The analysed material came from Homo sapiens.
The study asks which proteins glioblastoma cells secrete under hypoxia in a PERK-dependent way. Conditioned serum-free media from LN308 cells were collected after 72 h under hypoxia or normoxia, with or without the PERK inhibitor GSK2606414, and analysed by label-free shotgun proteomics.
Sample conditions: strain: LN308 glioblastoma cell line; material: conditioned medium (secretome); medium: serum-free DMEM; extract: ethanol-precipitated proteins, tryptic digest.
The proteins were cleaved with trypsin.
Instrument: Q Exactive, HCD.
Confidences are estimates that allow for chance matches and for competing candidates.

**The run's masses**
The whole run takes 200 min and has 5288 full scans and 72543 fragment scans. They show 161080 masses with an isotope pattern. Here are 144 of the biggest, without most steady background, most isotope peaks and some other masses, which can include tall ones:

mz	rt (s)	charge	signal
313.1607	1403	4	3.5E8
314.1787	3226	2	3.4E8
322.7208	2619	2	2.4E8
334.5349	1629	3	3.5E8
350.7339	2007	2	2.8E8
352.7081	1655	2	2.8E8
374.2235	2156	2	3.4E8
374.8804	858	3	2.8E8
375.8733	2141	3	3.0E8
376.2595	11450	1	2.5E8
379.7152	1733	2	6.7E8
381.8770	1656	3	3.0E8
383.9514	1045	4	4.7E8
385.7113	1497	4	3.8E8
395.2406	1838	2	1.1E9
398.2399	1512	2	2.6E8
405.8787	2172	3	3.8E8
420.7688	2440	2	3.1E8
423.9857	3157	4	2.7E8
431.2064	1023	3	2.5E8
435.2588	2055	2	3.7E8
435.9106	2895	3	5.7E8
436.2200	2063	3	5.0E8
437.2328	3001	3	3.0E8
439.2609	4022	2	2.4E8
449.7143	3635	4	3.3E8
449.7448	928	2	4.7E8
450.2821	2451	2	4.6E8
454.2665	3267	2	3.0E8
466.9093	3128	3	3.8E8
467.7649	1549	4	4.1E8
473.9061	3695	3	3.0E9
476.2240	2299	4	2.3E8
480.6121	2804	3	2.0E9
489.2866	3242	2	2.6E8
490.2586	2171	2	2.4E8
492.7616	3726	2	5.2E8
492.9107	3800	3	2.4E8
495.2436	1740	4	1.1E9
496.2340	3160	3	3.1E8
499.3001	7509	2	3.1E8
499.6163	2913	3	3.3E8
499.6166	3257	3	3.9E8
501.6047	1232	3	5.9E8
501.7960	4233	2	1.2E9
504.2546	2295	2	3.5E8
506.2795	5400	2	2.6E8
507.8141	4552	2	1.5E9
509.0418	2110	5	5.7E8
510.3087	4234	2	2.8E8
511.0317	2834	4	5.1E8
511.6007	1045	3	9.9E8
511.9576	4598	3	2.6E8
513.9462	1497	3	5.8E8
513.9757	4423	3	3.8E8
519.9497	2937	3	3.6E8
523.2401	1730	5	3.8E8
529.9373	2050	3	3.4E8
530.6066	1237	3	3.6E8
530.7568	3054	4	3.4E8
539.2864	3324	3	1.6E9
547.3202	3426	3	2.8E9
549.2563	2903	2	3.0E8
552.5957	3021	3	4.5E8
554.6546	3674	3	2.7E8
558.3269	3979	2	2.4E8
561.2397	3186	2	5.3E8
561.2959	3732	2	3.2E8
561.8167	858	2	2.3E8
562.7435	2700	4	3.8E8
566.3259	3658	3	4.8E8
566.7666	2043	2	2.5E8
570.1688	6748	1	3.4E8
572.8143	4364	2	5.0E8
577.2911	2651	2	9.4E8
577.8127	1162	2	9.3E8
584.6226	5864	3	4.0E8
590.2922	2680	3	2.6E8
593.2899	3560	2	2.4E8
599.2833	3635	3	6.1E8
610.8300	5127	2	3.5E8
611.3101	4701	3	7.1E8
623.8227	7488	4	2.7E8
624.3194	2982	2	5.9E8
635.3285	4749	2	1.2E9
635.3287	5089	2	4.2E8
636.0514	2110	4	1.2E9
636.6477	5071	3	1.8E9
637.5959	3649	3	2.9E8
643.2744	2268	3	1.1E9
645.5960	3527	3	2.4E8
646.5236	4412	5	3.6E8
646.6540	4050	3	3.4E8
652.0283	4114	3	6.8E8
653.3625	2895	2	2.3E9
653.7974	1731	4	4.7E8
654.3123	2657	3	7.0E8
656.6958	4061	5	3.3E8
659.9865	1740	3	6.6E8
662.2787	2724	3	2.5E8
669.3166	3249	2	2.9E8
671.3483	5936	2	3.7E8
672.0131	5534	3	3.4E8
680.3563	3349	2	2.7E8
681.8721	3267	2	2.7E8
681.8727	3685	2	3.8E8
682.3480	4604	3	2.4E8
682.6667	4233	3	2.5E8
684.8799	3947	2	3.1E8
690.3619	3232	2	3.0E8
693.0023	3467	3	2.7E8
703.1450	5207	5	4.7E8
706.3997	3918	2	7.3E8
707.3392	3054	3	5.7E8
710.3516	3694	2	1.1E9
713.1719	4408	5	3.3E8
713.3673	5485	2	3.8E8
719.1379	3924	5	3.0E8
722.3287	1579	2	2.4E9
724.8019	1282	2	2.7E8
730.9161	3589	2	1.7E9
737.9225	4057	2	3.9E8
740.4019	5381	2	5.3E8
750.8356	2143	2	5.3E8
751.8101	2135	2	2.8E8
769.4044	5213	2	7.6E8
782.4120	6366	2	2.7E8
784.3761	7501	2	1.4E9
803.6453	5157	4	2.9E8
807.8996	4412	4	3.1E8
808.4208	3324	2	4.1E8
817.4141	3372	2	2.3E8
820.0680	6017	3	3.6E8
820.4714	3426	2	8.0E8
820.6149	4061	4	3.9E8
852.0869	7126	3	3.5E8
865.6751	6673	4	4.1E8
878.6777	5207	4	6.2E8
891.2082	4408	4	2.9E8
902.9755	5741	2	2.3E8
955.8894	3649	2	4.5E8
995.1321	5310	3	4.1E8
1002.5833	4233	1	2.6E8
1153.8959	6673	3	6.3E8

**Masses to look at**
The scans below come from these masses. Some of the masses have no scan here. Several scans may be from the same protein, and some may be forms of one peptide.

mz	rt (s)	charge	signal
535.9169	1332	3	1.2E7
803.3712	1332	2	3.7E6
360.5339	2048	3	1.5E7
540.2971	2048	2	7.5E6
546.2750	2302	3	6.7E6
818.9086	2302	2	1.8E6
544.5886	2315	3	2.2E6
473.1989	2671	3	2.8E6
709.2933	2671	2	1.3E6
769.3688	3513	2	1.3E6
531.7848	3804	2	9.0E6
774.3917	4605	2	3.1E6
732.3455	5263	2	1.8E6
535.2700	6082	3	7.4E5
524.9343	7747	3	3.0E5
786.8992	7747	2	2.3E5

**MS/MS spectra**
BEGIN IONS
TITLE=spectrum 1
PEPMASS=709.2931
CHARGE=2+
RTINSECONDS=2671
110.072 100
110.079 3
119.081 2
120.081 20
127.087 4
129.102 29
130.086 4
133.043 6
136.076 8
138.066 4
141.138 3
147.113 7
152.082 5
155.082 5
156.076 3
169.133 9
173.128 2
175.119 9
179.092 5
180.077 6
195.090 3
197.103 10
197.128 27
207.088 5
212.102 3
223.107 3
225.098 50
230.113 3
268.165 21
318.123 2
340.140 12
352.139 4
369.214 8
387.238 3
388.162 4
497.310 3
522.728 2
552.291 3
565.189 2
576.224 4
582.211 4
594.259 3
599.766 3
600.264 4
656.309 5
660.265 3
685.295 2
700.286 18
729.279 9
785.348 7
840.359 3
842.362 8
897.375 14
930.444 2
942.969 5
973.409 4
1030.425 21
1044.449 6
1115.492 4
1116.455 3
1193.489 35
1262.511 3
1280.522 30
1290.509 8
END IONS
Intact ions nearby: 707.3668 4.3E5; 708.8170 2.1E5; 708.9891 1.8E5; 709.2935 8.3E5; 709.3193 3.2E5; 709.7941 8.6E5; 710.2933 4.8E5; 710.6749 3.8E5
Annotation: y1 175.119; y4 582.211; y5 729.279; y6 842.362; y7 973.409; y8 1030.425; y9 1193.489; y10 1280.522; b2 225.098; b3 388.162; b5 576.224; y2-NH3 318.123; y4-NH3 565.189; y10-H2O 1262.511; b2-H2O 207.088; a2 197.103; parent-H2O++ 700.286; immonium H 110.072; immonium F 120.081; immonium C(cam) 133.043; immonium Y 136.076
Match: HSYGMLFC[Carbamidomethyl]SC[Carbamidomethyl]R
Confidence: confident
Next best: none close
From: GDNF family receptor alpha-1 (GFRA1, P56159)

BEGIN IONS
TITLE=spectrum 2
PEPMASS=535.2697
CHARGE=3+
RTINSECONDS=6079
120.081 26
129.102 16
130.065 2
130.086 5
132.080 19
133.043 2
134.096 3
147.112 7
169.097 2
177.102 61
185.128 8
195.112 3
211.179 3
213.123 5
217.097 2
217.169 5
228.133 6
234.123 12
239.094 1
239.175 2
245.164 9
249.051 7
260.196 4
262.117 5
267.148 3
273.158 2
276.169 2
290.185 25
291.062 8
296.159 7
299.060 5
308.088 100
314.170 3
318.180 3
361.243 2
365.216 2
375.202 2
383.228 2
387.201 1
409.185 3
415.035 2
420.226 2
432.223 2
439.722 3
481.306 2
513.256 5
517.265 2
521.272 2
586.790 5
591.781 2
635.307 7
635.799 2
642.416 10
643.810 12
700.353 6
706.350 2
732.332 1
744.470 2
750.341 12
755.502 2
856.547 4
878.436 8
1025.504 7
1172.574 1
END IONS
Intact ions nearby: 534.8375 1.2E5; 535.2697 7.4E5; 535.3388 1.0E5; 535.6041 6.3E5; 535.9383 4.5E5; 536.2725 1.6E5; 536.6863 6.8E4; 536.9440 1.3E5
Annotation: y1 147.112; y2 260.196; y3 420.226; y4 521.272; y6 750.341; y7 878.436; y7++ 439.722; y8 1025.504; y8++ 513.256; y9 1172.574; y9++ 586.790; y10++ 643.810; y11++ 700.353; b2 318.180; b3 432.223; y1-H2O 129.102; y1-NH3 130.086; y6-H2O 732.332; a1 177.102; a2 290.185; int. LN 228.133; int. NF-CO 234.123; int. NF 262.117; int. FK 276.169; int. LNF 375.202; int. NFF 409.185; immonium F 120.081; immonium C(cam) 133.043
Match: [Carbamidomethyl]-FLNFFKDNTC[Carbamidomethyl]LK
Confidence: probable
Next best: none close
From: GDNF family receptor alpha-1 (GFRA1, P56159)

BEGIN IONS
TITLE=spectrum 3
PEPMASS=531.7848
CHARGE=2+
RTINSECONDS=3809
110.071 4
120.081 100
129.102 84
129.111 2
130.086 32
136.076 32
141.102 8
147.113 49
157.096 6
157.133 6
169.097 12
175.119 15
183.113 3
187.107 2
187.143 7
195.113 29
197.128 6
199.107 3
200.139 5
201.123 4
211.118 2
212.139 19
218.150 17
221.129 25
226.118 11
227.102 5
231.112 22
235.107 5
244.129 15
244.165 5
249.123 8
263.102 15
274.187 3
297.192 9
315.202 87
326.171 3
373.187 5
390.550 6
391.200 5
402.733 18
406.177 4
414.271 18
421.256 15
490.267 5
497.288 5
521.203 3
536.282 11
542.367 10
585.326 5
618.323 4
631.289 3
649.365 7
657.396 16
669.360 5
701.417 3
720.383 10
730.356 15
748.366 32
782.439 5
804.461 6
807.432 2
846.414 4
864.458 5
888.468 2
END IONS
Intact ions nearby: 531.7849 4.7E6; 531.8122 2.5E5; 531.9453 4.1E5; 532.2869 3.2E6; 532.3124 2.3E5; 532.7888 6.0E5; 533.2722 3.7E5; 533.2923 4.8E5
Annotation: y1 147.113; y2 218.150; y3 315.202; y4 414.271; y5 542.367; y6 657.396; y7 804.461; y7++ 402.733; b3 406.177; b4 521.203; b6 748.366; y1-H2O 129.102; y1-NH3 130.086; y2-H2O 200.139; y2-NH3 201.123; y3-H2O 297.192; b5-H2O 631.289; b6-H2O 730.356; a2 231.112; int. PA-CO 141.102; int. PA 169.097; int. VP 197.128; int. FD-CO 235.107; int. DK 244.129; int. FD 263.102; int. FDK 391.200; int. FDKV 490.267; immonium F 120.081
Match: [Gln->pyro-Glu]-QFFDKVPAK
Confidence: confident
Next best: none close
From: GDNF family receptor alpha-1 (GFRA1, P56159)

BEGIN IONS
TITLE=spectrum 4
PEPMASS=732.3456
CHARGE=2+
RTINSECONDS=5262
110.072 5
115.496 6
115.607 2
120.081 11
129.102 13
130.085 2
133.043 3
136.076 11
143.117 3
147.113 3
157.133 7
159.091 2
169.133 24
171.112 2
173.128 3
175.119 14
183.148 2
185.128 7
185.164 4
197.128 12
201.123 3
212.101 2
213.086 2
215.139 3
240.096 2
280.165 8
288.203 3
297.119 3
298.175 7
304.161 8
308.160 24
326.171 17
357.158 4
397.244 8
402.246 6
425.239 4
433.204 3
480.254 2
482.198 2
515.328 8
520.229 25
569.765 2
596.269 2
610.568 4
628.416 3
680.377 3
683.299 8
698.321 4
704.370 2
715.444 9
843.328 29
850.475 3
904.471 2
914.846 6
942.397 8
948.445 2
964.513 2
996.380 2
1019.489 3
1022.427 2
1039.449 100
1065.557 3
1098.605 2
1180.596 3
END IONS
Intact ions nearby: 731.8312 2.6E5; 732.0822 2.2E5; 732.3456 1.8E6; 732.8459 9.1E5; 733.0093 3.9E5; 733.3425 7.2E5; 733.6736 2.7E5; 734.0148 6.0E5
Annotation: y1 175.119; y2 304.161; y3 433.204; y4 596.269; y5 683.299; y6 843.328; y7 942.397; y8 1039.449; y8++ 520.229; y9++ 569.765; b2 213.086; b3 326.171; b4 425.239; y8-NH3 1022.427; b3-H2O 308.160; a3 298.175; a4 397.244; int. VP-CO 169.133; int. VP 197.128; int. TI 215.139; int. PVC[Carbamidomethyl] 357.158; immonium C(cam) 133.043; immonium Y 136.076
Match: [Gln->pyro-Glu]-QTIVPVC[Carbamidomethyl]SYEER
Confidence: confident
Next best: none close
From: GDNF family receptor alpha-1 (GFRA1, P56159)

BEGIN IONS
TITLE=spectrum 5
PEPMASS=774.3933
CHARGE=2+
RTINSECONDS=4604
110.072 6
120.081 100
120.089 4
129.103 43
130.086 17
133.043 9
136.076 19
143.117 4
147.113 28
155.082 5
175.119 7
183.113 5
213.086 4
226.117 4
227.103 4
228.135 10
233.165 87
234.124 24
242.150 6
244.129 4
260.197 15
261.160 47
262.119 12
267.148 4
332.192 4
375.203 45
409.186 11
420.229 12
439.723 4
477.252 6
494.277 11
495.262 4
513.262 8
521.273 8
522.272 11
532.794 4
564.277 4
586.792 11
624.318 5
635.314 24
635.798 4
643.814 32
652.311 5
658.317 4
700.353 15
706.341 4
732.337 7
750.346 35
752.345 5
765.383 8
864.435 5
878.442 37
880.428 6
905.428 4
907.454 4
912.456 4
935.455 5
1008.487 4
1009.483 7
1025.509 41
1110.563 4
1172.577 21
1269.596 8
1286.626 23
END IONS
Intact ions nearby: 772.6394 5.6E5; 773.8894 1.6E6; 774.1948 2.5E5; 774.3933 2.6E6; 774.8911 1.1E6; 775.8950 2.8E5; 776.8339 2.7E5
Annotation: y1 147.113; y2 260.197; y3 420.229; y4 521.273; y5 635.314; y6 750.346; y7 878.442; y7++ 439.723; y8 1025.509; y8++ 513.262; y9 1172.577; y9++ 586.792; y10 1286.626; y10++ 643.814; y11++ 700.353; b2 261.160; b3 375.203; b4 522.272; b7 912.456; b9++ 564.277; y1-H2O 129.103; y1-NH3 130.086; y6-H2O 732.337; b5-NH3 652.311; b8-H2O 1008.487; b8-NH3 1009.483; a2 233.165; a4 494.277; parent-NH3++ 765.383; int. LN 228.135; int. NF-CO 234.124; int. KD 244.129; int. NF 262.119; int. NFF 409.186; immonium F 120.081; immonium C(cam) 133.043
Match: FLNFFKDNTC[Carbamidomethyl]LK as its M+1 isotope
Confidence: confident
Next best: none close
From: GDNF family receptor alpha-1 (GFRA1, P56159)

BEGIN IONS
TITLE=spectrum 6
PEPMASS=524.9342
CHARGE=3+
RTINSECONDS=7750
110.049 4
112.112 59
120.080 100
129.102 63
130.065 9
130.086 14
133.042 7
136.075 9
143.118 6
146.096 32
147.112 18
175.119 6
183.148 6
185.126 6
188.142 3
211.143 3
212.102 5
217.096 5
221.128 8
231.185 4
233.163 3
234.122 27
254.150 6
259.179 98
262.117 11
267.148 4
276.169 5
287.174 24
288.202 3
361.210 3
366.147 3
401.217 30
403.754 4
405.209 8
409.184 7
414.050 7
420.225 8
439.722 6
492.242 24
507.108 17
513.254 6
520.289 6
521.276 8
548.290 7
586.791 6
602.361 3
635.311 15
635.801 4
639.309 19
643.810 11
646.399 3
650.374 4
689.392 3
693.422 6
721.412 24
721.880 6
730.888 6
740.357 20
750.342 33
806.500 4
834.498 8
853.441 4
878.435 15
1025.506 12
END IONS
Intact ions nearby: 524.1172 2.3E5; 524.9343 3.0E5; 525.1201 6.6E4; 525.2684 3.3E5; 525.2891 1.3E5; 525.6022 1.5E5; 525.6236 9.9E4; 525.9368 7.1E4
Relative to scan 2, this peptide measures about 31.01 Da lighter. The peaks in common include scan 2's y4, y6, y7, y7++, y8, y8++, y9++ and y10++. Moved by the same mass: scan 2's b2 to 287.174, b3 to 401.217.
Annotation: y1 147.112; y3 420.225; y4 521.276; y5 635.311; y6 750.342; y7 878.435; y7++ 439.722; y8 1025.506; y8++ 513.254; y9++ 586.791; y10++ 643.810; b2 287.174; b3 401.217; b4 548.290; y1-H2O 129.102; y1-NH3 130.086; a1 146.096; a2 259.179; a4 520.289; int. NF-CO 234.122; int. NF 262.117; int. FK 276.169; int. NFF 409.184; immonium F 120.080; immonium C(cam) 133.042
Match: [Delta:H(2)C(2)]-FLNFFKDNTC[Carbamidomethyl]LK
Confidence: probable
Next best: none close
From: GDNF family receptor alpha-1 (GFRA1, P56159)

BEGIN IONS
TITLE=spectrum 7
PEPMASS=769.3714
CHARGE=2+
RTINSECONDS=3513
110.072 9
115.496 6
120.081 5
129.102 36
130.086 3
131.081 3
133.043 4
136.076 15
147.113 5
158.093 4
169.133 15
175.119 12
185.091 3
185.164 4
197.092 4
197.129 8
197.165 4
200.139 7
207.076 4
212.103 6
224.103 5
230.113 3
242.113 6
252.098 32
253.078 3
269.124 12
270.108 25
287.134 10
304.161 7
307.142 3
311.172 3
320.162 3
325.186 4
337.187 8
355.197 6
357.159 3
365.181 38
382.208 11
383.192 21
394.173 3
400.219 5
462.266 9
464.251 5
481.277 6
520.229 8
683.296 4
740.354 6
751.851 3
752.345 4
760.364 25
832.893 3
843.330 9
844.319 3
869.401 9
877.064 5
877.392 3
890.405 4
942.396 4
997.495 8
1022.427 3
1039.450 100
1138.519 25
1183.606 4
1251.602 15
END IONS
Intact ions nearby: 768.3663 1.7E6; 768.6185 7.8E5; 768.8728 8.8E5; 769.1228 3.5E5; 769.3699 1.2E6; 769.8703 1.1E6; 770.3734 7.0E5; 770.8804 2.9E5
Annotation: y1 175.119; y2 304.161; y5 683.296; y6 843.330; y7 942.396; y8 1039.450; y8++ 520.229; y9 1138.519; y10 1251.602; b2 287.134; b3 400.219; y8-NH3 1022.427; b2-H2O 269.124; b2-NH3 270.108; b3-H2O 382.208; b3-NH3 383.192; b4-H2O 481.277; a1 158.093; parent-H2O++ 760.364; int. VP-CO 169.133; int. VP 197.129; int. PVC[Carbamidomethyl] 357.159; immonium C(cam) 133.043; immonium Y 136.076
Match: [Carbamidomethyl]-QTIVPVC[Carbamidomethyl]SYEER
Confidence: possible
Next best: none close
From: GDNF family receptor alpha-1 (GFRA1, P56159), if the peptide is right

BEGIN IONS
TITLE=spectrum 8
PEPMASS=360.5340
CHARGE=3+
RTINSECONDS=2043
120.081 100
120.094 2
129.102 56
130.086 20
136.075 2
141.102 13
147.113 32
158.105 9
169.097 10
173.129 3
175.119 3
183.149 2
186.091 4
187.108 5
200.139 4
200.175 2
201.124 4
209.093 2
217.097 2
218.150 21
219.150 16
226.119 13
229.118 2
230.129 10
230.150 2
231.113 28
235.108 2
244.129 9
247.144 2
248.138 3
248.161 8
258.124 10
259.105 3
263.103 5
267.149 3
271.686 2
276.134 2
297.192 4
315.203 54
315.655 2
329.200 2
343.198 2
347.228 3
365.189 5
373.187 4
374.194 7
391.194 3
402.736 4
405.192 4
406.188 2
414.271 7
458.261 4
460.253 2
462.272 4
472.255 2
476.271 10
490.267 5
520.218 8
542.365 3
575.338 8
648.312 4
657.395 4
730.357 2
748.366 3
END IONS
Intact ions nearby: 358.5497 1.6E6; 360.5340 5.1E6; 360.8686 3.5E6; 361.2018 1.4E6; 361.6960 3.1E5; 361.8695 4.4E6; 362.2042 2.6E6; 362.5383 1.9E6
Against scan 3, this peptide measures about 17.03 Da heavier. The peaks in common include scan 3's y1, y2, y3, y4, y5, y6 and y7++.
Annotation: y1 147.113; y2 218.150; y3 315.203; y3++ 158.105; y4 414.271; y5 542.365; y5++ 271.686; y6 657.395; y6++ 329.200; y7++ 402.736; y8++ 476.271; b2 276.134; y1-H2O 129.102; y1-NH3 130.086; y2-H2O 200.139; y2-NH3 201.124; y3-H2O 297.192; b2-H2O 258.124; b2-NH3 259.105; b3-H2O 405.192; b4-H2O 520.218; b5-H2O 648.312; b6-NH3 748.366; b6-H2O++ 374.194; a2 248.138; int. PA-CO 141.102; int. PA 169.097; int. FD-CO 235.108; int. DK 244.129; int. FD 263.103; int. DKV 343.198; int. FDKV 490.267; immonium F 120.081
Match: QFFDKVPAK
Confidence: confident
Next best: none close
From: GDNF family receptor alpha-1 (GFRA1, P56159)

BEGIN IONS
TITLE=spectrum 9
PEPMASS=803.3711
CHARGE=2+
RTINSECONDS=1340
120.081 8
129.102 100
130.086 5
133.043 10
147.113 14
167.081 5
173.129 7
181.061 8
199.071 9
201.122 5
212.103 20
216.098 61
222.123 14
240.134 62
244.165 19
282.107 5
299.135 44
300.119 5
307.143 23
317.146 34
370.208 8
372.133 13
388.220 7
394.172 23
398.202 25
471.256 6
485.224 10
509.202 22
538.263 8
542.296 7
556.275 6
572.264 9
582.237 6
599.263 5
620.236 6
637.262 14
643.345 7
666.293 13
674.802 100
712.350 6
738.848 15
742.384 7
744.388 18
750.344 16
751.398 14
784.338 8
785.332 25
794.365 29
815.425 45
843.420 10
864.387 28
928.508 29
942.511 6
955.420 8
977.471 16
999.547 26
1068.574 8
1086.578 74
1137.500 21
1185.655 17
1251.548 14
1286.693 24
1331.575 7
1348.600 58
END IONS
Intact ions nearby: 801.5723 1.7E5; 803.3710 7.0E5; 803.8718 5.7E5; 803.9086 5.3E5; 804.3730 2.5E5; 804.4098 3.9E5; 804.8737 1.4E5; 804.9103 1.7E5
Annotation: y1 147.113; y2 307.143; y3 394.172; y4 509.202; y5 637.262; y6 750.344; y7 864.387; y8 977.471; y9 1137.500; y10 1251.548; y11 1348.600; y11++ 674.802; y12++ 738.848; y1-H2O 129.102; y1-NH3 130.086; y5-NH3 620.236; y11-NH3 1331.575; y11-NH3++ 666.293; b2-H2O 240.134; parent-H2O++ 794.365; int. PNC[Carbamidomethyl] 372.133; int. PNC[Carbamidomethyl]LN 599.263; immonium C(cam) 133.043
Match: EKPNC[Carbamidomethyl]LNLQDSC[Carbamidomethyl]K
Confidence: confident
Next best: none close
From: GDNF family receptor alpha-1 (GFRA1, P56159)

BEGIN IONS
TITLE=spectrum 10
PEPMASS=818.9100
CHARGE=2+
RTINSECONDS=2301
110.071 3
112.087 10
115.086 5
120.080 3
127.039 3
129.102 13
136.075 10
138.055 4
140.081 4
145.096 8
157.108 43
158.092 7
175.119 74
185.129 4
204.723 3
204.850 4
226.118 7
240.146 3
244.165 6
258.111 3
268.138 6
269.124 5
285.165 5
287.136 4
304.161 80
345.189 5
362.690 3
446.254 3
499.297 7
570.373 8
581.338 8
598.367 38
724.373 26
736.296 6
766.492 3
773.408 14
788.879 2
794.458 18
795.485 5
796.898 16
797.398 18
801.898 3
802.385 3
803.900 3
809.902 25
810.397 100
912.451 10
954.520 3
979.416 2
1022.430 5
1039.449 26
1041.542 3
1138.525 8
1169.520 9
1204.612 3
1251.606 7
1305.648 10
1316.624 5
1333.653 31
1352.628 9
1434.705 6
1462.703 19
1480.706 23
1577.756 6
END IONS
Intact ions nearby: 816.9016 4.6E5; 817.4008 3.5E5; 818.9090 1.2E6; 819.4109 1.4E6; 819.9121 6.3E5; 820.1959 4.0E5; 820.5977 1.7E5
Against scan 4, this peptide measures about 173.13 Da heavier. The peaks in common include that scan's y1, y2 and y8. Moved by the same mass: scan 4's b3 to 499.297 (b4 here), b4 to 598.367 (b5 here).
Annotation: y1 175.119; y2 304.161; y8 1039.449; y9 1138.525; y10 1251.606; y12 1480.706; b2 285.165; b4 499.297; b5 598.367; b8 954.520; b9 1041.542; b10 1204.612; b11 1333.653; b12 1462.703; y1-H2O 157.108; y1-NH3 158.092; y2-NH3 287.136; y8-NH3 1022.430; b2-NH3 268.138; b5-NH3 581.338; b11-NH3 1316.624; a5 570.373; a12 1434.705; parent-H2O++ 809.902; parent-NH3++ 810.397; int. PVC[Carbamidomethyl]SYE 736.296; immonium R-NH3 112.087; immonium Y 136.075
Match: RQTIVPVC[Carbamidomethyl]SYEER
Confidence: confident
Next best: none close
From: GDNF family receptor alpha-1 (GFRA1, P56159)

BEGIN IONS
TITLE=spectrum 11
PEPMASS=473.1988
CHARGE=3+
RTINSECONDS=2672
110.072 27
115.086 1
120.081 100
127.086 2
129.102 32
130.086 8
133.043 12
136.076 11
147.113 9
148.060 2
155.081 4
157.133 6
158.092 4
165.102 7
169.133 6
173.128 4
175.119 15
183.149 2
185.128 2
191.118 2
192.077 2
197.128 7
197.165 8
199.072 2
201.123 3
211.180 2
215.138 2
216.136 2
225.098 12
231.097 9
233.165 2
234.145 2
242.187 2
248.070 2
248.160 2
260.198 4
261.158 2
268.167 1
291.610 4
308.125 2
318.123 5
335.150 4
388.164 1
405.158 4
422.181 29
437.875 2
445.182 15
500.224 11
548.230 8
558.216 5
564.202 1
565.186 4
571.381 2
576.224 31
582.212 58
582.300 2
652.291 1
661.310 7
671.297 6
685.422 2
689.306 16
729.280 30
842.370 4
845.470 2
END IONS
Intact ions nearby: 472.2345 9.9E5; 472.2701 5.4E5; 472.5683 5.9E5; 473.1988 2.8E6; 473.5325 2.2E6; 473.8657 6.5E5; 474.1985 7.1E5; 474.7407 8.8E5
The same neutral mass as scan 1, in a different charge state and at about the same time. Recurring here: scan 1's b2, b3, b5, y1, y4, y5 and y6.
Annotation: y1 175.119; y2 335.150; y3 422.181; y4 582.212; y4++ 291.610; y5 729.280; y6 842.370; b2 225.098; b3 388.164; b4 445.182; b5 576.224; b6 689.306; y1-NH3 158.092; y2-NH3 318.123; y3-NH3 405.158; y4-H2O 564.202; y4-NH3 565.186; b5-H2O 558.216; b6-H2O 671.297; a5 548.230; a6 661.310; int. LF-CO 233.165; int. C[Carbamidomethyl]S 248.070; int. LF 261.158; int. SYG 308.125; immonium H 110.072; immonium F 120.081; immonium C(cam) 133.043; immonium Y 136.076
Match: HSYGMLFC[Carbamidomethyl]SC[Carbamidomethyl]R
Confidence: confident
Next best: none close
From: GDNF family receptor alpha-1 (GFRA1, P56159)

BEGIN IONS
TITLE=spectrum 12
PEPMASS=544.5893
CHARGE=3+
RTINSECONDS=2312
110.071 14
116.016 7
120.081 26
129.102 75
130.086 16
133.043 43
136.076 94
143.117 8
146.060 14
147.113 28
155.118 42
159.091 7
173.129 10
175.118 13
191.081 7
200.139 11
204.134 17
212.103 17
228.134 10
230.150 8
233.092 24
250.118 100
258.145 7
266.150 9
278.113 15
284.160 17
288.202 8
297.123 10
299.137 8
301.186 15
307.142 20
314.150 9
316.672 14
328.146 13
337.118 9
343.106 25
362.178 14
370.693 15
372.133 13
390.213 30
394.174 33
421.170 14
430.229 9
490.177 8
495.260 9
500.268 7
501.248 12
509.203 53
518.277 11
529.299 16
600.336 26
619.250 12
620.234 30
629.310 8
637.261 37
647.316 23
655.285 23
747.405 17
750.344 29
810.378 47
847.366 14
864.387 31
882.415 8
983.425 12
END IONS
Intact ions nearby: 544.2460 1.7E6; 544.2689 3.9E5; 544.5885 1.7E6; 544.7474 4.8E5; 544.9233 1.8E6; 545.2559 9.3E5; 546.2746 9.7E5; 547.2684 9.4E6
Relative to scan 9, this peptide measures about 26.02 Da heavier. Recurring here: that scan's y1, y2, y3, y4, y5, y6 and y7.
Annotation: y1 147.113; y2 307.142; y3 394.174; y4 509.203; y5 637.261; y6 750.344; y7 864.387; b2 284.160; b4 495.260; b5 655.285; b5++ 328.146; b7 882.415; y1-H2O 129.102; y1-NH3 130.086; y5-H2O 619.250; y5-NH3 620.234; y7-NH3 847.366; b2-H2O 266.150; int. PNC[Carbamidomethyl] 372.133; int. C[Carbamidomethyl]LNL 501.248; immonium C(cam) 133.043
Match: [Delta:H(2)C(2)]-EKPNC[Carbamidomethyl]LNLQDSC[Carbamidomethyl]K
Confidence: likely
Next best: none close
From: GDNF family receptor alpha-1 (GFRA1, P56159), if the peptide is right

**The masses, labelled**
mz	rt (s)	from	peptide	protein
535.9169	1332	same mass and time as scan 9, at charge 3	EKPNC[Carbamidomethyl]LNLQDSC[Carbamidomethyl]K	GFRA1
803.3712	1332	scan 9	EKPNC[Carbamidomethyl]LNLQDSC[Carbamidomethyl]K	GFRA1
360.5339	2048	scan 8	QFFDKVPAK	GFRA1
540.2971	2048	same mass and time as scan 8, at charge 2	QFFDKVPAK	GFRA1
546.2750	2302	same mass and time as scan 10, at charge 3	RQTIVPVC[Carbamidomethyl]SYEER	GFRA1
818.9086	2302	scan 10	RQTIVPVC[Carbamidomethyl]SYEER	GFRA1
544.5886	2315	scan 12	[Delta:H(2)C(2)]-EKPNC[Carbamidomethyl]LNLQDSC[Carbamidomethyl]K (uncertain)	GFRA1, if the peptide is right
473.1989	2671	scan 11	HSYGMLFC[Carbamidomethyl]SC[Carbamidomethyl]R	GFRA1
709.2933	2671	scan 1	HSYGMLFC[Carbamidomethyl]SC[Carbamidomethyl]R	GFRA1
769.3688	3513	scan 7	[Carbamidomethyl]-QTIVPVC[Carbamidomethyl]SYEER (only a guess)	GFRA1, if the peptide is right
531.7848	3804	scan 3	[Gln->pyro-Glu]-QFFDKVPAK	GFRA1
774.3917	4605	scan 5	FLNFFKDNTC[Carbamidomethyl]LK as its M+1 isotope	GFRA1
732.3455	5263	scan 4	[Gln->pyro-Glu]-QTIVPVC[Carbamidomethyl]SYEER	GFRA1
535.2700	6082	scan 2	[Carbamidomethyl]-FLNFFKDNTC[Carbamidomethyl]LK	GFRA1
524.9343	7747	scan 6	[Delta:H(2)C(2)]-FLNFFKDNTC[Carbamidomethyl]LK	GFRA1
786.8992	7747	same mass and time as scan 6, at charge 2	[Delta:H(2)C(2)]-FLNFFKDNTC[Carbamidomethyl]LK	GFRA1

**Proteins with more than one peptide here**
- Scans 1, 2, 3, 4, 5, 6, 8, 9, 10 and 11: 6 peptides of GDNF family receptor alpha-1 (GFRA1, P56159). These scans cover residues 198-217, 226-251 and 328-339 of its 465 residues. Scans 7 and 12 may belong here too.